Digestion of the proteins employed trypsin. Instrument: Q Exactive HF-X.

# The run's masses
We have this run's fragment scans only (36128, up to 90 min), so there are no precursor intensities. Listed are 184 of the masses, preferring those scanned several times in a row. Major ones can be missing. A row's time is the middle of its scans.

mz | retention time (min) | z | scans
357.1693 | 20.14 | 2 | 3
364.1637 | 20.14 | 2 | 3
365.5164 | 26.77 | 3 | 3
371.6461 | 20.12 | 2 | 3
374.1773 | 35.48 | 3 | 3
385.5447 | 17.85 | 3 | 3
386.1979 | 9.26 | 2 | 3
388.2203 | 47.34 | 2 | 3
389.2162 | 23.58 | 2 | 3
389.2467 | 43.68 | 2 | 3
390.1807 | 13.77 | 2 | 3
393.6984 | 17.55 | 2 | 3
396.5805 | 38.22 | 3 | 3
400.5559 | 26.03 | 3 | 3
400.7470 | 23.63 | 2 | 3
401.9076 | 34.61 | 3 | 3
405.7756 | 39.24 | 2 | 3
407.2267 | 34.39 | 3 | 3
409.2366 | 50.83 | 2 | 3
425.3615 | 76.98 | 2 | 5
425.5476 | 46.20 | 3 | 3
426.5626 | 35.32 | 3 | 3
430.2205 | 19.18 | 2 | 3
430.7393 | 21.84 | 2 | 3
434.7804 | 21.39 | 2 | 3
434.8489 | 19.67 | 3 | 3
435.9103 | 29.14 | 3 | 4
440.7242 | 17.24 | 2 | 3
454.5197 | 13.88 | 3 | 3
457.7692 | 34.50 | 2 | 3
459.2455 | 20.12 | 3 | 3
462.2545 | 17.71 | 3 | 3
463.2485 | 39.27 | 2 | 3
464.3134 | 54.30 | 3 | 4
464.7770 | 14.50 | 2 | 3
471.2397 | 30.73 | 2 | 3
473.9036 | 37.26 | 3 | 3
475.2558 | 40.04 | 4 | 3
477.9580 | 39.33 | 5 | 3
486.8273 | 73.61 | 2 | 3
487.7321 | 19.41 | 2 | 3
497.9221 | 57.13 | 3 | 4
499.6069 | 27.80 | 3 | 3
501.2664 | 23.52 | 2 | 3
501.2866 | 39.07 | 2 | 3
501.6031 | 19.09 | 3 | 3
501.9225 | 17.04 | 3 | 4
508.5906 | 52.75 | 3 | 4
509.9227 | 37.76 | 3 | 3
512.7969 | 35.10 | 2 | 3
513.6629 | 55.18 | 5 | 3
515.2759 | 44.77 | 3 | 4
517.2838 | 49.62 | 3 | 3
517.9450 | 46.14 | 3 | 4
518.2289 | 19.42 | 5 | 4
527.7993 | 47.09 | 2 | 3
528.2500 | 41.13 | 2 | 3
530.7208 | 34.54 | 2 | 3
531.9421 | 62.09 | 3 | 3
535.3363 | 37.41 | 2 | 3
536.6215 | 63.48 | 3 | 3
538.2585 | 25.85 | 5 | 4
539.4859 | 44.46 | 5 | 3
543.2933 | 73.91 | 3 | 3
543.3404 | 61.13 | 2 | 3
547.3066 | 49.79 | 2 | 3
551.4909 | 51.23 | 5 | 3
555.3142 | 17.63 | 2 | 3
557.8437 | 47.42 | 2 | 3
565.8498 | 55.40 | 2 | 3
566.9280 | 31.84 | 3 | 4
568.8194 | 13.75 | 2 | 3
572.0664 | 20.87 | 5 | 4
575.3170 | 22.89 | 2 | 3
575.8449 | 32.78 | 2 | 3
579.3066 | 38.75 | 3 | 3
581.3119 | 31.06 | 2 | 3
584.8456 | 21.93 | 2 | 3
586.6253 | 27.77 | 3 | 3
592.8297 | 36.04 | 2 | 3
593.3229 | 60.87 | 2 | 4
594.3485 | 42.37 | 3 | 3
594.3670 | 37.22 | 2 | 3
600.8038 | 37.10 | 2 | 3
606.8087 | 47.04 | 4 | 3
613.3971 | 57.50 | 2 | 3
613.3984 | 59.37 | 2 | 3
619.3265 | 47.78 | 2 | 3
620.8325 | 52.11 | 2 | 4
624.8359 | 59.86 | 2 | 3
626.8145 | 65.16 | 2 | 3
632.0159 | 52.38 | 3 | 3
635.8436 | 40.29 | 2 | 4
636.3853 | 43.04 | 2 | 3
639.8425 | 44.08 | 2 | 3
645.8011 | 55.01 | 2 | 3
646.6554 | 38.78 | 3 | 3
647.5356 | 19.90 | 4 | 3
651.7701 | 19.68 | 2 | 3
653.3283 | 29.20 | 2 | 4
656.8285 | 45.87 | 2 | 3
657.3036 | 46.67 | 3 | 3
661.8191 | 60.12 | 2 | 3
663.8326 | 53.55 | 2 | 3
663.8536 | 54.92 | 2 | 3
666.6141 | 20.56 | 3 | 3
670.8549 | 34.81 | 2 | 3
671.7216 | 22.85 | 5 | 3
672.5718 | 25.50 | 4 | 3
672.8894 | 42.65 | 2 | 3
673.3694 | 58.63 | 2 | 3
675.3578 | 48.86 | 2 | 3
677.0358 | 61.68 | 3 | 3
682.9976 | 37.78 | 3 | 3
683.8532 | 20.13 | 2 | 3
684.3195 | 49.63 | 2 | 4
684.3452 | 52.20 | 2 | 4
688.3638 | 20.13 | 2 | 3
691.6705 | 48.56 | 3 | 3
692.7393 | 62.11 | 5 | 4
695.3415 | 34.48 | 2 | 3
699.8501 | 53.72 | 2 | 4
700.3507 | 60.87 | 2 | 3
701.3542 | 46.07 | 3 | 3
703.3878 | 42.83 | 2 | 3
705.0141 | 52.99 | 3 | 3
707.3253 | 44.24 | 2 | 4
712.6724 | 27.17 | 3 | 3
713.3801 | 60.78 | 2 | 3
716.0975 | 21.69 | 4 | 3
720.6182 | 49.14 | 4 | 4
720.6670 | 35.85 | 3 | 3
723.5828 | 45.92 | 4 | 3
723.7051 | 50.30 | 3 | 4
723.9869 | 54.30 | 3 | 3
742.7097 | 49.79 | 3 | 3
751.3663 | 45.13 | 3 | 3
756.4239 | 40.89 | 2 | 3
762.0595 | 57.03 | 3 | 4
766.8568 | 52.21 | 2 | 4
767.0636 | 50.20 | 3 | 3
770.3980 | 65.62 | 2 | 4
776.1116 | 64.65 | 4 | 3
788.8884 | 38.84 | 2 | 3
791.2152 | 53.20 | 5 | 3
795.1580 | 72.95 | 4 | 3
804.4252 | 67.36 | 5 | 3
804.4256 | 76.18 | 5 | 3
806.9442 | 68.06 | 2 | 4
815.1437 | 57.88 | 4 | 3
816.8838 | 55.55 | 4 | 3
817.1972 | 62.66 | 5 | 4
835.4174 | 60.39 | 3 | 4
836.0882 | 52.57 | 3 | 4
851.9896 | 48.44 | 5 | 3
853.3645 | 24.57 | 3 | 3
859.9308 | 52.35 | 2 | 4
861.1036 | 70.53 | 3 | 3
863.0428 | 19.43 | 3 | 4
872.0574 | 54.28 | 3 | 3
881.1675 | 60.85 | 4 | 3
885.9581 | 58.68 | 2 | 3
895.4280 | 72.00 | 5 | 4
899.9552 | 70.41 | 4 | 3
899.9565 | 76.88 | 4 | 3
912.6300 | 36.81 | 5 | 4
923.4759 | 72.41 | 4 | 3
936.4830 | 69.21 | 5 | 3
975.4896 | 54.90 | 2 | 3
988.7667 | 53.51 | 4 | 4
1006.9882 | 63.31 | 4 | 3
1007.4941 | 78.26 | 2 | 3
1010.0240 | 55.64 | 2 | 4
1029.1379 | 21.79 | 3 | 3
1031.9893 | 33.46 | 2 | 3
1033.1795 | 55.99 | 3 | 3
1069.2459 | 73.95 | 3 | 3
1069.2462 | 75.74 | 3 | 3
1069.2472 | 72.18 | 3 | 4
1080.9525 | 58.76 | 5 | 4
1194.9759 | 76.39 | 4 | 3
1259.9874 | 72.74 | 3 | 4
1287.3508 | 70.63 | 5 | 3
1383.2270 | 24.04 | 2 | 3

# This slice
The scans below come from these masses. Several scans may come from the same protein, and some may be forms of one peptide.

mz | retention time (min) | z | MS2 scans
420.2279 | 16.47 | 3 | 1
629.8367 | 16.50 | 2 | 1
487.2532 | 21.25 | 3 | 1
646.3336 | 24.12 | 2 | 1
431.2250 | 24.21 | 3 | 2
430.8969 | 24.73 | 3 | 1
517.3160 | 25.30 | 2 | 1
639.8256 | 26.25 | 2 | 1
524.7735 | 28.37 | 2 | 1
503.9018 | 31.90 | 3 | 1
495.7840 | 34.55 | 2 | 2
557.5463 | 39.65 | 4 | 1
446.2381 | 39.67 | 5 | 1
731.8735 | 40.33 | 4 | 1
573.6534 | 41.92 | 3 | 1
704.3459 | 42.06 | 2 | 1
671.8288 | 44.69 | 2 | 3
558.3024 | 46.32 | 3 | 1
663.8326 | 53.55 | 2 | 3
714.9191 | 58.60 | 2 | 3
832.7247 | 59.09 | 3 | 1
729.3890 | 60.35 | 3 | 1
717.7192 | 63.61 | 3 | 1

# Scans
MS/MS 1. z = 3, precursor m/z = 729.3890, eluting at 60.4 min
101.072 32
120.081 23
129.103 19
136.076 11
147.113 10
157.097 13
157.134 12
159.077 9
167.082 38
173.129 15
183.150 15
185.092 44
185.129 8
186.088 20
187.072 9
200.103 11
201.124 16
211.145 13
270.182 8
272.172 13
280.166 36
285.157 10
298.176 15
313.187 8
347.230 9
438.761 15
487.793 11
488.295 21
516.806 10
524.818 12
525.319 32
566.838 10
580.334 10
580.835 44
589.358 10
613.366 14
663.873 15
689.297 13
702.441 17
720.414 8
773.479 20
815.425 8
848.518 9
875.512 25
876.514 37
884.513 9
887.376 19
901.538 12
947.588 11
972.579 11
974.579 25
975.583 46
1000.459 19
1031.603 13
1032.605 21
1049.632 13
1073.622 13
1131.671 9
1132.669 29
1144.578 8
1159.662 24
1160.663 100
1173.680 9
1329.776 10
Top candidate: N(deam)AQGEEKEILTAQALELSLK 0.65; alternatively NAQ(deam)GEEKEILTAQALELSLK 0.20
Annotated peaks for the first candidate:
147.113 y1
347.230 y3
589.358 y5
702.441 y6
773.479 y7
901.538 y8
972.579 y9
1073.622 y10
187.072 b2
887.376 b8
1000.459 b9
129.103 y1-H2O
884.513 y8-NH3
159.077 a2
101.072 immonium Q

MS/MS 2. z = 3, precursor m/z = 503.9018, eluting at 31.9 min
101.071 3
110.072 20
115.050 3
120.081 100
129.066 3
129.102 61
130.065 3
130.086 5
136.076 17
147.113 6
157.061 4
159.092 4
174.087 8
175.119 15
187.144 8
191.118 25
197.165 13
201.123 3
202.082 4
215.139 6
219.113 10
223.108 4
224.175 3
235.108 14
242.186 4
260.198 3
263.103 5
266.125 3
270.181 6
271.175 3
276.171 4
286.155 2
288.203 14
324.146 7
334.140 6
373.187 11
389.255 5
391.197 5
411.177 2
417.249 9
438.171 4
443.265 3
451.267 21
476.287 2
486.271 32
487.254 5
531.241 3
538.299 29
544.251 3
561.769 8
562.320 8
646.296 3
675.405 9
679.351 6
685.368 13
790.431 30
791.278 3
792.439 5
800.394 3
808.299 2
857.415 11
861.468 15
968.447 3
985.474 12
Top candidate: NSWHQGDFSYLR 0.99
Annotated peaks:
175.119 y1
288.203 y2
451.267 y3
538.299 y4
685.368 y5
800.394 y6
857.415 y7
985.474 y8
561.769 y9++
202.082 b2
271.175 y2-NH3
968.447 y8-NH3
646.296 y10-NH3++
808.299 b7-NH3
174.087 a2
235.108 int. FS
263.103 int. DF
266.125 int. HQ
324.146 int. WH
411.177 int. SWH
438.171 int. HQGD
101.071 immonium Q
110.072 immonium H
120.081 immonium F
136.076 immonium Y
159.092 immonium W
Probably mixed in: FADLSNTLK (2+), giving y1 147.113, b2 219.113, y2 260.198, b3 334.140, y5 562.320, y6 675.405, y7 790.431, y8 861.468

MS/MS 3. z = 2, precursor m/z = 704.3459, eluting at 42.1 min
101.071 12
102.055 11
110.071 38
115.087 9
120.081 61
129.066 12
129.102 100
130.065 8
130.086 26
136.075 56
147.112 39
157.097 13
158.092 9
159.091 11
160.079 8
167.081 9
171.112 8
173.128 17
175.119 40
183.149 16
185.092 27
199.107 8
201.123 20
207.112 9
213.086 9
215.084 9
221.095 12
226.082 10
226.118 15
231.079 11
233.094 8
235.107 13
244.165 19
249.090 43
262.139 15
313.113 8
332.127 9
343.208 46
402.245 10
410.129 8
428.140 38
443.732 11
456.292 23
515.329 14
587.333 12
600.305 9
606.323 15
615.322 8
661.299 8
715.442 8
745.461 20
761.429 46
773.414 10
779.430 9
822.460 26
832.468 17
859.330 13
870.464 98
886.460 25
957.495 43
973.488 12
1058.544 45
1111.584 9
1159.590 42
Top candidate: M(ox)TTTSPWMLPAR 0.99
Annotated peaks:
175.119 y1
343.208 y3
456.292 y4
587.333 y5
773.414 y6
870.464 y7
957.495 y8
1058.544 y9
1159.590 y10
249.090 b2
158.092 y1-NH3
185.092 b2-CH4SO
231.079 b2-H2O
332.127 b3-H2O
221.095 a2
159.091 immonium W

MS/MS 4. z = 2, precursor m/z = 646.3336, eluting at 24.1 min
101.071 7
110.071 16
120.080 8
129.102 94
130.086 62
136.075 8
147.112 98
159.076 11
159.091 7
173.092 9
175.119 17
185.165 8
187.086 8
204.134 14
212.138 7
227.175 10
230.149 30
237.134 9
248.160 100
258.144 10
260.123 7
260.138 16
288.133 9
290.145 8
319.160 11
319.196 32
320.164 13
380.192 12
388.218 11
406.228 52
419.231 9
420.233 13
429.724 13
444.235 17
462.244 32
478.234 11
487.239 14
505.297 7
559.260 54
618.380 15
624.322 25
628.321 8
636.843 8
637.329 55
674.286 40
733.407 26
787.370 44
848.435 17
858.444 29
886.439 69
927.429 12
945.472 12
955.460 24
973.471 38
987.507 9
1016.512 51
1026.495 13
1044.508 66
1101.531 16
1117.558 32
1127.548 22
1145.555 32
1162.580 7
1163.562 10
Top candidate: TWRN(deam)DLVSATK 0.99
Annotated peaks:
147.112 y1
248.160 y2
319.196 y3
406.228 y4
505.297 y5
618.380 y6
733.407 y7
848.435 y8
288.133 b2
444.235 b3
559.260 b4
674.286 b5
787.370 b6
886.439 b7
973.471 b8
487.239 b8++
1044.508 b9
1145.555 b10
129.102 y1-H2O
130.086 y1-NH3
230.149 y2-H2O
388.218 y4-H2O
987.507 y9-NH3
955.460 b8-H2O
478.234 b8-H2O++
1026.495 b9-H2O
1127.548 b10-H2O
260.138 a2
858.444 a7
945.472 a8
1016.512 a9
1117.558 a10
637.329 precursor-H2O++
159.076 int. SA
173.092 int. AT
258.144 int. VSA
260.123 int. SAT
159.091 immonium W

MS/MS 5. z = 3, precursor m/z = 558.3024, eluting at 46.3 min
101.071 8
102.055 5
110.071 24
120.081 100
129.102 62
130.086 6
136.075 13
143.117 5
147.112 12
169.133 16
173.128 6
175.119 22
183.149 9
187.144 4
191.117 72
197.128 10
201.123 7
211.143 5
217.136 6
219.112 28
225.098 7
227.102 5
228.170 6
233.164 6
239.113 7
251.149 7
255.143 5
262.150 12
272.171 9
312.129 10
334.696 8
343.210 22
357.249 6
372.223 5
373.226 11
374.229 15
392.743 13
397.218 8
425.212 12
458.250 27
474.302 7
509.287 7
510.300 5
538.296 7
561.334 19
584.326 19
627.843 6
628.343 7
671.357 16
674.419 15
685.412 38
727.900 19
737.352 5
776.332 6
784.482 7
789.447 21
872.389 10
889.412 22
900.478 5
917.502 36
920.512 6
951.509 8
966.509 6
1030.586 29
Top candidate: AFLSSHLQDLSTVVR 0.99
Annotated peaks:
175.119 y1
474.302 y4
561.334 y5
674.419 y6
789.447 y7
917.502 y8
1030.586 y9
584.326 y10++
627.843 y11++
671.357 y12++
727.900 y13++
219.112 b2
900.478 y8-NH3
191.117 a2
173.128 int. LS-CO
201.123 int. LS
225.098 int. SH
251.149 int. HL
312.129 int. SSH
425.212 int. LSSH
101.071 immonium Q
110.071 immonium H
120.081 immonium F
628.343 y11++ isotope

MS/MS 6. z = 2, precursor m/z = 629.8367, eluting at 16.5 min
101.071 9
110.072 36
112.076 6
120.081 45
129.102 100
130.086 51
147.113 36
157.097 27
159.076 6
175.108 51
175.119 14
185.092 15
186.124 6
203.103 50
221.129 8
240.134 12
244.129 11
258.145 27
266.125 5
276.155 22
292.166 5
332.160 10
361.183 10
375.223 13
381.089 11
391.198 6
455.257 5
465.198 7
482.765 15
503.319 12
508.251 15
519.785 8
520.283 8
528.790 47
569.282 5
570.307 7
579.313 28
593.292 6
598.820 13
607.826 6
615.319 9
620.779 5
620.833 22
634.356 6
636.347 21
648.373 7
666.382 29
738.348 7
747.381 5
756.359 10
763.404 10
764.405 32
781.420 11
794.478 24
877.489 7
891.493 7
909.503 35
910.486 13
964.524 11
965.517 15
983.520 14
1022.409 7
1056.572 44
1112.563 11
Top candidate: TTFDKYKVEK 0.99
Annotated peaks:
147.113 y1
276.155 y2
375.223 y3
503.319 y4
666.382 y5
794.478 y6
909.503 y7
455.257 y7++
1056.572 y8
528.790 y8++
579.313 y9++
203.103 b2
465.198 b4
593.292 b5
756.359 b6
983.520 b8
1112.563 b9
129.102 y1-H2O
130.086 y1-NH3
258.145 y2-H2O
648.373 y5-H2O
891.493 y7-H2O
519.785 y8-H2O++
570.307 y9-H2O++
185.092 b2-H2O
332.160 b3-H2O
738.348 b6-H2O
965.517 b8-H2O
175.108 a2
620.833 precursor-H2O++
244.129 int. DK
292.166 int. KY
391.198 int. FDK
120.081 immonium F
520.283 y8-H2O++ isotope

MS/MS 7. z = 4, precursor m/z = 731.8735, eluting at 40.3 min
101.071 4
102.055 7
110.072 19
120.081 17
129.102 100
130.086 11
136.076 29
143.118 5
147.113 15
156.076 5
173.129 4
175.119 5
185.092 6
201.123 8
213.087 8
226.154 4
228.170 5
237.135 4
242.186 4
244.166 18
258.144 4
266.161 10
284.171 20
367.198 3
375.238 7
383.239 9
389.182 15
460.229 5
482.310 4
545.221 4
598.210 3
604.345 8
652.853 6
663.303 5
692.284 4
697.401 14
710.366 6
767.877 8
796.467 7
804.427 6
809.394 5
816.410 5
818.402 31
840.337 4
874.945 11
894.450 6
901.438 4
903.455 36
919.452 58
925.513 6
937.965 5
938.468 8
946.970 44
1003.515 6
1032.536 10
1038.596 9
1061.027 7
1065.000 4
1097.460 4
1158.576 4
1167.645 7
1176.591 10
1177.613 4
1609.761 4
Top candidate: KVFTQEADLSGITDDHELEVSQVVHK 0.99
Annotated peaks:
147.113 y1
284.171 y2
383.239 y3
482.310 y4
697.401 y6
796.467 y7
266.161 y7+++
925.513 y8
1038.596 y9
1167.645 y10
652.853 y11++
710.366 y12++
767.877 y13++
818.402 y14++
874.945 y15++
903.455 y16++
946.970 y17++
1003.515 y18++
1061.027 y19++
228.170 b2
375.238 b3
604.345 b5
367.198 b6++
804.427 b7
919.452 b8
460.229 b8++
1032.536 b9
1176.591 b11
1065.000 b19++
129.102 y1-H2O
130.086 y1-NH3
809.394 y14-H2O++
894.450 y16-H2O++
937.965 y17-H2O++
938.468 y17-NH3++
901.438 b8-H2O
1158.576 b11-H2O
173.129 int. LS-CO
201.123 int. LS
237.135 int. VH
258.144 int. LSG
101.071 immonium Q
102.055 immonium E
110.072 immonium H
120.081 immonium F

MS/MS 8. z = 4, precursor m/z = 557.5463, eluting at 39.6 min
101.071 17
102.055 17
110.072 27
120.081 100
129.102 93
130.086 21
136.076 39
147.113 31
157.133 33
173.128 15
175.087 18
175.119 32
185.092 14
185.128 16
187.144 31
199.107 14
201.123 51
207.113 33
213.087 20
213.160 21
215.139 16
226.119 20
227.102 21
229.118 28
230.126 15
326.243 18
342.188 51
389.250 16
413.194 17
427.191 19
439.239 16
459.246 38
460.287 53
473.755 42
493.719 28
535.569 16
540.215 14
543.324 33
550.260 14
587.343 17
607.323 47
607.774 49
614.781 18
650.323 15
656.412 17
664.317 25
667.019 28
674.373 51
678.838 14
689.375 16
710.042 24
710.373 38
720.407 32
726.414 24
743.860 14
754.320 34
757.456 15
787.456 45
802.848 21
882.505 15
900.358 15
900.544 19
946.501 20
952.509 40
Top candidate: VESDREHFVDLLLSKHFR 0.99
Annotated peaks:
175.119 y1
459.246 y3
230.126 y3++
587.343 y4
674.373 y5
787.456 y6
900.544 y7
667.019 y16+++
710.042 y17+++
229.118 b2
427.191 b7++
550.260 b9++
607.774 b10++
664.317 b11++
201.123 a2
102.055 immonium E
110.072 immonium H
120.081 immonium F
710.373 y17+++ isotope
Probably mixed in: KAPQLTSPELM(ox)ALTR (3+), giving y3 389.250, y4 460.287, y5 607.323, y6 720.407, b7 726.414, y8 946.501, b9 952.509

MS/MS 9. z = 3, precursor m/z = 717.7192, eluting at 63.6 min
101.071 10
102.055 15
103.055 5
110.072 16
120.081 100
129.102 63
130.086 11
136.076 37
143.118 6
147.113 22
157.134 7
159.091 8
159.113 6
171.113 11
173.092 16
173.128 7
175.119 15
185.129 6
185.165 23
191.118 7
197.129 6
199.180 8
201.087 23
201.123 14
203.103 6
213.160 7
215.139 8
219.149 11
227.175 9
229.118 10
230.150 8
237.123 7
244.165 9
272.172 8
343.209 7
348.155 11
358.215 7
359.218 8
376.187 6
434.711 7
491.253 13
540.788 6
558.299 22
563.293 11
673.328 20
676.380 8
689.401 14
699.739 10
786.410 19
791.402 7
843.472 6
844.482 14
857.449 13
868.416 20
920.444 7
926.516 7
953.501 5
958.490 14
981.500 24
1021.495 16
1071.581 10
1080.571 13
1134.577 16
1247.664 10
Top candidate: EREPDLQLVLTALDGGTPAR 0.99
Annotated peaks:
175.119 y1
343.209 y3
558.299 y6
673.328 y7
786.410 y8
857.449 y9
958.490 y10
1071.581 y11
868.416 b7
434.711 b7++
981.500 b8
491.253 b8++
1080.571 b9
540.788 b9++
953.501 b18++
102.055 a1
101.071 immonium Q

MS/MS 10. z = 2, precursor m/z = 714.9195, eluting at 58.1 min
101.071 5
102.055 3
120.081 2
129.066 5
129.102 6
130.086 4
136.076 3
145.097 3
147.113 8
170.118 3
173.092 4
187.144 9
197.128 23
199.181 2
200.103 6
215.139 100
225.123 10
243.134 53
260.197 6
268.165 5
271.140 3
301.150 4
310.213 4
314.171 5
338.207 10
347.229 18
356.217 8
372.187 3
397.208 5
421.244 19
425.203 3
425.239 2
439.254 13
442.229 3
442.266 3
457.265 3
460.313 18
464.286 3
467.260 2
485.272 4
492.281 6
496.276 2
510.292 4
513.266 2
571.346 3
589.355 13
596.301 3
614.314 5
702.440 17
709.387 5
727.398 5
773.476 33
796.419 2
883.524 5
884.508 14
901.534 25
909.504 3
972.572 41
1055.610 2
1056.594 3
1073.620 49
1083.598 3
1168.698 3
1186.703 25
Top candidate: EILTAQALELSLK 0.99
Annotated peaks:
147.113 y1
260.197 y2
347.229 y3
460.313 y4
589.355 y5
702.440 y6
773.476 y7
901.534 y8
972.572 y9
1073.620 y10
1186.703 y11
243.134 b2
356.217 b3
457.265 b4
727.398 b7
129.102 y1-H2O
130.086 y1-NH3
571.346 y5-H2O
883.524 y8-H2O
884.508 y8-NH3
442.266 y8-H2O++
1055.610 y10-H2O
1056.594 y10-NH3
1168.698 y11-H2O
225.123 b2-H2O
338.207 b3-H2O
439.254 b4-H2O
510.292 b5-H2O
709.387 b7-H2O
102.055 a1
215.139 a2
145.097 int. TA-CO
173.092 int. TA
200.103 int. AQ
271.140 int. AQA
301.150 int. TAQ
314.171 int. ALE
372.187 int. TAQA
442.229 int. QALE
101.071 immonium Q

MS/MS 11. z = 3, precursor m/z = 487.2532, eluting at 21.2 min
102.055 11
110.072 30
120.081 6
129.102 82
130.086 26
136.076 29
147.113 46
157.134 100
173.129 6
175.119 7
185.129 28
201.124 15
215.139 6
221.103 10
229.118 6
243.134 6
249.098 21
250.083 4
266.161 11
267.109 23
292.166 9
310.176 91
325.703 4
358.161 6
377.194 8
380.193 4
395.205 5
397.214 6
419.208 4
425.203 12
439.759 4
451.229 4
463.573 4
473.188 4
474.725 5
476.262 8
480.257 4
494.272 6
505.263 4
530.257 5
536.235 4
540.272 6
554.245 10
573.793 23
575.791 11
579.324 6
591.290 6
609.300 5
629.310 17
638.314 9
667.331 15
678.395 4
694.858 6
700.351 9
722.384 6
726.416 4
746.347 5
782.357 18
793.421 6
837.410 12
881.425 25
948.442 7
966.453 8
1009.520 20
Top candidate: ALEHKVDLEDYK 0.99
Annotated peaks:
147.113 y1
310.176 y2
425.203 y3
554.245 y4
667.331 y5
782.357 y6
881.425 y7
1009.520 y8
505.263 y8++
573.793 y9++
638.314 y10++
694.858 y11++
463.573 y11+++
185.129 b2
451.229 b4
579.324 b5
678.395 b6
793.421 b7
397.214 b7++
575.791 b10++
129.102 y1-H2O
130.086 y1-NH3
292.166 y2-H2O
536.235 y4-H2O
629.310 y10-H2O++
157.134 a2
201.124 int. DL-CO
215.139 int. LE-CO
229.118 int. DL
243.134 int. LE
249.098 int. EH-H2O
266.161 int. HK
267.109 int. EH
358.161 int. DLE
377.194 int. EHK-H2O
380.193 int. LEH
395.205 int. EHK
473.188 int. DLED
480.257 int. HKVD
494.272 int. EHKV
102.055 immonium E
110.072 immonium H
136.076 immonium Y

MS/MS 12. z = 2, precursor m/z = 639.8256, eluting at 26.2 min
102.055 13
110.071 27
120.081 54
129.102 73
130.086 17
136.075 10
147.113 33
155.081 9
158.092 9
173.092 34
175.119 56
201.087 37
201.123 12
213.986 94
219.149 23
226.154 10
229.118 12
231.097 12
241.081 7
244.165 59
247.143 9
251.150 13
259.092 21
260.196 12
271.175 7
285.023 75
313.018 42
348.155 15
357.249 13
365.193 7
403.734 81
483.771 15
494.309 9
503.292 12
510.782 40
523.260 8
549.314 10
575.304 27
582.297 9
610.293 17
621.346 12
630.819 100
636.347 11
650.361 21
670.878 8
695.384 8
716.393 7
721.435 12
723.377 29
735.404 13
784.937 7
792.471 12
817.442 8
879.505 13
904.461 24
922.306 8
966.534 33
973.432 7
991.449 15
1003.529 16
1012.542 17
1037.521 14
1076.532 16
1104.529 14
Top candidate: EEVDRFSQLR 0.99
Annotated peaks:
175.119 y1
503.292 y4
650.361 y5
403.734 y6++
510.782 y8++
575.304 y9++
259.092 b2
991.449 b8
1104.529 b9
158.092 y1-NH3
271.175 y2-NH3
904.461 y7-NH3
1003.529 y8-NH3
241.081 b2-H2O
973.432 b8-H2O
102.055 a1
231.097 a2
1076.532 a9
630.819 precursor-H2O++
120.081 immonium F

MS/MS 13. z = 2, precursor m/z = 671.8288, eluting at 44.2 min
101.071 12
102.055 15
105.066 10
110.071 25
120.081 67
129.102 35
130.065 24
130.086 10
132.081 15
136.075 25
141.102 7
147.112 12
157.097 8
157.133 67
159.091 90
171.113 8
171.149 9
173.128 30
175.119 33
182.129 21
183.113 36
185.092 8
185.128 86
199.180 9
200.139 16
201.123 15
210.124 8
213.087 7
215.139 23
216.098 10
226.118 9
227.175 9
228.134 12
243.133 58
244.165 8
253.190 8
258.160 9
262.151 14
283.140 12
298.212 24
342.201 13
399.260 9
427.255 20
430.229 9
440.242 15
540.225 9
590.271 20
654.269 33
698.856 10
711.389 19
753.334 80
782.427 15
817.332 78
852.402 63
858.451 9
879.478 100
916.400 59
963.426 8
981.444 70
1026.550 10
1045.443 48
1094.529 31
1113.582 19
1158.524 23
Top candidate: ALLEVYNM(ox)MSR 0.50; alternatively ALLEVYNMM(ox)SR 0.50
Annotated peaks for the first candidate:
175.119 y1
262.151 y2
540.225 y4
654.269 y5
817.332 y6
916.400 y7
1045.443 y8
1158.524 y9
185.128 b2
298.212 b3
427.255 b4
590.271 y5-CH4SO
753.334 y6-CH4SO
852.402 y7-CH4SO
981.444 y8-CH4SO
1094.529 y9-CH4SO
157.133 a2
399.260 a4
342.201 int. LEV
102.055 immonium E
136.075 immonium Y
Probably mixed in: VGLNFSPGQSFPASQAHLR (3+), giving b2 157.097, y6 711.389, y7 782.427, y8 879.478, y9 1026.550, y10 1113.582

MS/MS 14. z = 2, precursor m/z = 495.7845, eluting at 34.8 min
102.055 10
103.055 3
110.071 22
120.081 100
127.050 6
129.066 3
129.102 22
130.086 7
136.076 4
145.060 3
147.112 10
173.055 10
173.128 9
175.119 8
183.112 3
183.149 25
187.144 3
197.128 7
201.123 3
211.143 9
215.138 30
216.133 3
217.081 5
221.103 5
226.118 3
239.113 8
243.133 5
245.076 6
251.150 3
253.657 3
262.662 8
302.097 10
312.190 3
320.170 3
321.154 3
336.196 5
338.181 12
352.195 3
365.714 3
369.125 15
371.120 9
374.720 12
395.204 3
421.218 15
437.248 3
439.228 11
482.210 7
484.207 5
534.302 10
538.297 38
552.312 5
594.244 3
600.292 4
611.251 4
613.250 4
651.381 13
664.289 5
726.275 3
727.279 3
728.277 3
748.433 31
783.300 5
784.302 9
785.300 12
Top candidate: EIPITVYR 0.99
Annotated peaks:
175.119 y1
338.181 y2
437.248 y3
538.297 y4
651.381 y5
748.433 y6
374.720 y6++
243.133 b2
320.170 y2-H2O
321.154 y2-NH3
365.714 y6-H2O++
102.055 a1
215.138 a2
312.190 a3
136.076 immonium Y

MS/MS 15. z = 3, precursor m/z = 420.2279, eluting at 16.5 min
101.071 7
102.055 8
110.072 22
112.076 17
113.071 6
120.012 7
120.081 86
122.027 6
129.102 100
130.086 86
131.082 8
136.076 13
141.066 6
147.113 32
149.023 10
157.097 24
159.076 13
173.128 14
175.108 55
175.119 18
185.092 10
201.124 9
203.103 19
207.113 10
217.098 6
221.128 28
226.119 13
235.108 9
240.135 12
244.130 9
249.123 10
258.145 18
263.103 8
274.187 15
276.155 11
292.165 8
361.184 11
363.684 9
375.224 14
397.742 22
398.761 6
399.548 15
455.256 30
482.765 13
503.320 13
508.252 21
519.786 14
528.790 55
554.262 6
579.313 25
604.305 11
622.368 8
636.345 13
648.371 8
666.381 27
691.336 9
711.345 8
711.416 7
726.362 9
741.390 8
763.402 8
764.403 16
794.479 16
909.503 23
Same neutral mass as scan 6, in a different charge state and at about the same time. Shared peaks include scan 6's y3, y4, y5, y6, y7, y7++, y8++ and y9++.
Top candidate: TTFDKYKVEK 0.99
Annotated peaks:
147.113 y1
276.155 y2
375.224 y3
503.320 y4
666.381 y5
794.479 y6
397.742 y6++
909.503 y7
455.256 y7++
528.790 y8++
579.313 y9++
203.103 b2
129.102 y1-H2O
130.086 y1-NH3
258.145 y2-H2O
648.371 y5-H2O
519.786 y8-H2O++
185.092 b2-H2O
175.108 a2
221.128 int. TF-CO
235.108 int. FD-CO
244.130 int. DK
249.123 int. TF
263.103 int. FD
292.165 int. KY
554.262 int. FDKY
102.055 immonium E
120.081 immonium F
136.076 immonium Y

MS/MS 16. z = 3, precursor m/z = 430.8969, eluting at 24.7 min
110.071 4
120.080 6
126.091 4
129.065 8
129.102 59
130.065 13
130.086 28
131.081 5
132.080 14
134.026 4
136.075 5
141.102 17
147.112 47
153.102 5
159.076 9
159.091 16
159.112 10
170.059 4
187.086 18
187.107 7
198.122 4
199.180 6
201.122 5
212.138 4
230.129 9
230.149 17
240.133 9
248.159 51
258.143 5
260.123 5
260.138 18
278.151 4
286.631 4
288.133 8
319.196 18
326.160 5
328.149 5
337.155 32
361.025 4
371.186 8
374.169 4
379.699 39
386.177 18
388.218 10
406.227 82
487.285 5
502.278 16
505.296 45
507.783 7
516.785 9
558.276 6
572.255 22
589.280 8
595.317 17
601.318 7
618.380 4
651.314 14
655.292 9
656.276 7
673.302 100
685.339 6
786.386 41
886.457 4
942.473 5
Compared with scan 4, this peptide measures about 0.98 Da lighter. Shared peaks include scan 4's b2, y1, y2, y3, y4, y5 and y6. Shifted by that mass: scan 4's b4 to 558.276, b5 to 673.302, b6 to 786.386.
Top candidate: TWRNDLVSATK 0.99
Annotated peaks:
147.112 y1
248.159 y2
319.196 y3
406.227 y4
505.296 y5
618.380 y6
502.278 y9++
595.317 y10++
288.133 b2
558.276 b4
673.302 b5
337.155 b5++
786.386 b6
129.102 y1-H2O
130.086 y1-NH3
230.149 y2-H2O
388.218 y4-H2O
487.285 y5-H2O
655.292 b5-H2O
656.276 b5-NH3
328.149 b5-H2O++
260.138 a2
131.081 int. SA-CO
159.076 int. SA
159.112 int. VS-CO
187.107 int. VS
240.133 int. VSA-H2O
258.143 int. VSA
260.123 int. SAT
386.177 int. RND
572.255 int. WRND
159.091 immonium W

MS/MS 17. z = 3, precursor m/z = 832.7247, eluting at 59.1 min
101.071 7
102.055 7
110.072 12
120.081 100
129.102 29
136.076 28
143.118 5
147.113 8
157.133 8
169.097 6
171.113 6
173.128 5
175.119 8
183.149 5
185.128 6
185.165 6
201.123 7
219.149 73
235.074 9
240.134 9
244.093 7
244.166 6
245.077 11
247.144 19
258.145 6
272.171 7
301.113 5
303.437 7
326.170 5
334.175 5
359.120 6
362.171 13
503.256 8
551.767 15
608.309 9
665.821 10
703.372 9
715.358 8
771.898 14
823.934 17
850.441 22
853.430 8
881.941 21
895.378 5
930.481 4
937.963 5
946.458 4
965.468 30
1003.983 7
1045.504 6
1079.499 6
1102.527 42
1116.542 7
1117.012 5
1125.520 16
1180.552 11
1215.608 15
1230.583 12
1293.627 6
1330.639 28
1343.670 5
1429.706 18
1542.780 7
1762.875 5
Top candidate: FVDENEGYLVDIHDFSLGSSPR 0.99
Annotated peaks:
175.119 y1
272.171 y2
503.256 y5
703.372 y7
850.441 y8
965.468 y9
1102.527 y10
551.767 y10++
1215.608 y11
608.309 y11++
1330.639 y12
665.821 y12++
1429.706 y13
715.358 y13++
1542.780 y14
771.898 y14++
853.430 y15++
1762.875 y16
881.941 y16++
946.458 y17++
1125.520 y20++
247.144 b2
362.171 b3
1117.012 y20-NH3++
219.149 a2
334.175 a3
143.118 int. LG-CO
171.113 int. LG
173.128 int. SL-CO
201.123 int. SL
240.134 int. SLG-H2O
244.093 int. EN
245.077 int. DE
258.145 int. SLG
301.113 int. NEG
359.120 int. DEN
102.055 immonium E
110.072 immonium H
120.081 immonium F
136.076 immonium Y

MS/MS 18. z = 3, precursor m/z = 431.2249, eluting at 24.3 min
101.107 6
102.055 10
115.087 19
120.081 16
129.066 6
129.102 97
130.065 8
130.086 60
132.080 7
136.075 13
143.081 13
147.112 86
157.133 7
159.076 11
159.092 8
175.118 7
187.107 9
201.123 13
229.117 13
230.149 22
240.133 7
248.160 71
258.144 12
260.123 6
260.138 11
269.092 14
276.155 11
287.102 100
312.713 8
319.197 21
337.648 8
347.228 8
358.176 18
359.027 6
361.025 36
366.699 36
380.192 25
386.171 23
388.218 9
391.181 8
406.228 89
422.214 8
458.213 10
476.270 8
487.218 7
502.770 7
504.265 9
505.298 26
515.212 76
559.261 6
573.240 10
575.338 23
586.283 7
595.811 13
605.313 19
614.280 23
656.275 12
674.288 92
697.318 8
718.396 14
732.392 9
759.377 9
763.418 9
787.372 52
Same neutral mass as scan 4, in a different charge state and at about the same time. Shared peaks include scan 4's b4, b5, b6, y1, y2, y3, y4 and y5.
Top candidate: TWRN(deam)DLVSATK 0.99
Annotated peaks:
147.112 y1
248.160 y2
319.197 y3
406.228 y4
505.298 y5
502.770 y9++
595.811 y10++
559.261 b4
674.288 b5
337.648 b5++
787.372 b6
129.102 y1-H2O
130.086 y1-NH3
230.149 y2-H2O
388.218 y4-H2O
656.275 b5-H2O
260.138 a2
759.377 a6
159.076 int. SA
187.107 int. VS
201.123 int. DL-CO
229.117 int. DL
240.133 int. VSA-H2O
258.144 int. VSA
260.123 int. SAT
458.213 int. WRN(deam)
573.240 int. WRN(deam)D
101.107 immonium K
159.092 immonium W

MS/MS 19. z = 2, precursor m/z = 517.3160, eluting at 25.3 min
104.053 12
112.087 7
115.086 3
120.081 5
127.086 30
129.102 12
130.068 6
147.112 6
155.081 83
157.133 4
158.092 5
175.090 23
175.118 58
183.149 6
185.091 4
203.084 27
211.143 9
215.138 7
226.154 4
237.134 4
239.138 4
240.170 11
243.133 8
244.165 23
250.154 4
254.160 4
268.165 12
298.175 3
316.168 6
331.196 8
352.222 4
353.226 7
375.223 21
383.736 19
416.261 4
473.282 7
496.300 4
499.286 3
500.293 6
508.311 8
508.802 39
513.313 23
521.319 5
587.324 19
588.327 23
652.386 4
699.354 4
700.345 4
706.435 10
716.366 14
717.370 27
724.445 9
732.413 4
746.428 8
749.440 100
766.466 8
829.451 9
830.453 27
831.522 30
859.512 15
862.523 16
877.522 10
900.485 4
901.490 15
Top candidate: GPLPRPQLR 0.99
Annotated peaks:
175.118 y1
416.261 y3
513.313 y4
766.466 y6
383.736 y6++
155.081 b2
268.165 b3
521.319 b5
746.428 b7
859.512 b8
158.092 y1-NH3
652.386 y5-NH3
749.440 y6-NH3
375.223 y6-NH3++
862.523 y7-NH3
250.154 b3-H2O
127.086 a2
240.170 a3
831.522 a8
508.311 precursor-H2O++
508.802 precursor-NH3++
183.149 int. PL-CO
211.143 int. PL
254.160 int. PR
112.087 immonium R-NH3

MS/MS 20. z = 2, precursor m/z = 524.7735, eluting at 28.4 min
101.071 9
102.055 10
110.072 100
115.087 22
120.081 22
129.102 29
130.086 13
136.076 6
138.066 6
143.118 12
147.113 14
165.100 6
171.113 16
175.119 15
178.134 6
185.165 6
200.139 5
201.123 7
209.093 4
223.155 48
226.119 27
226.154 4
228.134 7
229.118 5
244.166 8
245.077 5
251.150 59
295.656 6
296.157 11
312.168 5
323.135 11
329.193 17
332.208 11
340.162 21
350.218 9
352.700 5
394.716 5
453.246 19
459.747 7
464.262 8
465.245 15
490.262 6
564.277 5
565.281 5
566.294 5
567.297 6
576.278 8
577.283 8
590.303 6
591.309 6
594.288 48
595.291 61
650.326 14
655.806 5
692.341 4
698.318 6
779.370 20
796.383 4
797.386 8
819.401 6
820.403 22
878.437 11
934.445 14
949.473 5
Top candidate: VAVEADAFAR 0.90
Annotated peaks:
175.119 y1
464.262 y4
650.326 y6
779.370 y7
878.437 y8
949.473 y9
171.113 b2
143.118 a2
102.055 immonium E
120.081 immonium F

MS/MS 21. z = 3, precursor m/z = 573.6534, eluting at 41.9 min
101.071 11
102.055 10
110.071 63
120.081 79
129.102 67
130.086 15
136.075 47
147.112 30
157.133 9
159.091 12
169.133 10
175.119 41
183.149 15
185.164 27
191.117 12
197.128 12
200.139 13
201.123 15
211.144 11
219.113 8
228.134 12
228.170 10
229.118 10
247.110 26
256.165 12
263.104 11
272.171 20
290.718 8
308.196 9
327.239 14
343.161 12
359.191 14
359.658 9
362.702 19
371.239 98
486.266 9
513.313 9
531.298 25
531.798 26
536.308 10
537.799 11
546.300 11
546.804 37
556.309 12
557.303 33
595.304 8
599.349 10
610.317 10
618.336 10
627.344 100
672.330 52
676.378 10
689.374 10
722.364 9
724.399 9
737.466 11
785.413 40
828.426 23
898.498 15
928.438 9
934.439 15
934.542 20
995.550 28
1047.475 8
Top candidate: KNEALAPPLLDADPVR 0.99
Annotated peaks:
175.119 y1
371.239 y3
486.266 y4
557.303 y5
672.330 y6
785.413 y7
898.498 y8
995.550 y9
546.804 y10++
556.309 b5
627.344 b6
724.399 b7
362.702 b7++
934.542 b9
537.799 y10-H2O++
610.317 b6-NH3
599.349 a6
256.165 int. ALA
308.196 int. PPL
536.308 int. PPLLD
102.055 immonium E

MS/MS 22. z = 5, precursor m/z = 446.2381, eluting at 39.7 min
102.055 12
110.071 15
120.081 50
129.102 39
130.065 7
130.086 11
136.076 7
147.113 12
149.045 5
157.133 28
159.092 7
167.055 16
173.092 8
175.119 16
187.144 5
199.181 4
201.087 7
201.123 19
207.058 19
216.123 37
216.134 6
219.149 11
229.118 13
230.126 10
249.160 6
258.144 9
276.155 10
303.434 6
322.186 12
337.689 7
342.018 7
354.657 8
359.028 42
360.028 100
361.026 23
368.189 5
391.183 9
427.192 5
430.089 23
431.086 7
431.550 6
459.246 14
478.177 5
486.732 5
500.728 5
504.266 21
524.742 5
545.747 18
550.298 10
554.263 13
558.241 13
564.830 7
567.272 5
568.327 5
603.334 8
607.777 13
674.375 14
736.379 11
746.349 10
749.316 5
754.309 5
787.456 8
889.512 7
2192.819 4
The same neutral mass as scan 8, in a different charge state and at about the same time. The peaks in common include scan 8's b2, b7++, b10++, y1, y3, y3++, y5 and y6.
Top candidate: VESDREHFVDLLLSKHFR 0.99
Annotated peaks:
175.119 y1
322.186 y2
459.246 y3
230.126 y3++
674.375 y5
337.689 y5++
787.456 y6
564.830 y9++
229.118 b2
427.192 b7++
500.728 b8++
607.777 b10++
201.123 a2
102.055 immonium E
110.071 immonium H
120.081 immonium F

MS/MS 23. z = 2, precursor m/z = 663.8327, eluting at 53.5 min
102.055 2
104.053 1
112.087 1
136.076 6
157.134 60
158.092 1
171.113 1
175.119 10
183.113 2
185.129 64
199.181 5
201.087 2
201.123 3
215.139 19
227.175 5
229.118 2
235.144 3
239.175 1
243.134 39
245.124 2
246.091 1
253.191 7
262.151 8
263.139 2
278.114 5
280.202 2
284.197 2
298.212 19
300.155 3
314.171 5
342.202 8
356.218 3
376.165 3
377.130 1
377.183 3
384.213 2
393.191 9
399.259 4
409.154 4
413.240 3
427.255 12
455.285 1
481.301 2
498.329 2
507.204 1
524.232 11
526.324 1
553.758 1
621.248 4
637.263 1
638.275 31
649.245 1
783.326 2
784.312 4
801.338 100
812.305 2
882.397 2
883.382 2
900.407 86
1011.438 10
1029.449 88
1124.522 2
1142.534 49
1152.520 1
Top candidate: ALLEVYNMMSR 0.99
Annotated peaks:
175.119 y1
262.151 y2
393.191 y3
524.232 y4
638.275 y5
801.338 y6
900.407 y7
1029.449 y8
1142.534 y9
185.129 b2
298.212 b3
427.255 b4
526.324 b5
158.092 y1-NH3
245.124 y2-NH3
376.165 y3-NH3
507.204 y4-NH3
621.248 y5-NH3
783.326 y6-H2O
784.312 y6-NH3
882.397 y7-H2O
883.382 y7-NH3
1011.438 y8-H2O
1124.522 y9-H2O
280.202 b3-H2O
157.134 a2
399.259 a4
498.329 a5
199.181 int. LL-CO
201.123 int. EV-CO
215.139 int. LE-CO
227.175 int. LL
229.118 int. EV
235.144 int. VY-CO
243.134 int. LE
246.091 int. NM
263.139 int. VY
278.114 int. YN
342.202 int. LEV
356.218 int. LLE
377.130 int. NMM
377.183 int. VYN
409.154 int. YNM
455.285 int. LLEV
102.055 immonium E
104.053 immonium M
112.087 immonium R-NH3
136.076 immonium Y

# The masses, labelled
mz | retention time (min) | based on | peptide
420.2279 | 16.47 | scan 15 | TTFDKYKVEK
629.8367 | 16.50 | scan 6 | TTFDKYKVEK
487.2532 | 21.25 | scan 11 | ALEHKVDLEDYK
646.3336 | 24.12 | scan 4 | TWRN(deam)DLVSATK
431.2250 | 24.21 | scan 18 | TWRN(deam)DLVSATK
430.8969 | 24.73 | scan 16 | TWRNDLVSATK
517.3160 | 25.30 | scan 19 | GPLPRPQLR
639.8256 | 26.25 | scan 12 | EEVDRFSQLR
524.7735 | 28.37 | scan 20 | VAVEADAFAR
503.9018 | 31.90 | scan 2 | NSWHQGDFSYLR
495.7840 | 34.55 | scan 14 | EIPITVYR
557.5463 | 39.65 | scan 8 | VESDREHFVDLLLSKHFR
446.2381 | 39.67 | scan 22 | VESDREHFVDLLLSKHFR
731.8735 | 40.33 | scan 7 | KVFTQEADLSGITDDHELEVSQVVHK
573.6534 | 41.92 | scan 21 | KNEALAPPLLDADPVR
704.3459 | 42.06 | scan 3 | M(ox)TTTSPWMLPAR
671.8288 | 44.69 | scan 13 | ALLEVYNM(ox)MSR (site uncertain)
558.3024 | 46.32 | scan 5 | AFLSSHLQDLSTVVR
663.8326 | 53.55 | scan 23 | ALLEVYNMMSR
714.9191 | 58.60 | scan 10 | EILTAQALELSLK
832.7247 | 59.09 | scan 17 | FVDENEGYLVDIHDFSLGSSPR
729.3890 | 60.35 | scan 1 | N(deam)AQGEEKEILTAQALELSLK (site uncertain)
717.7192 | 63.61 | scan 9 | EREPDLQLVLTALDGGTPAR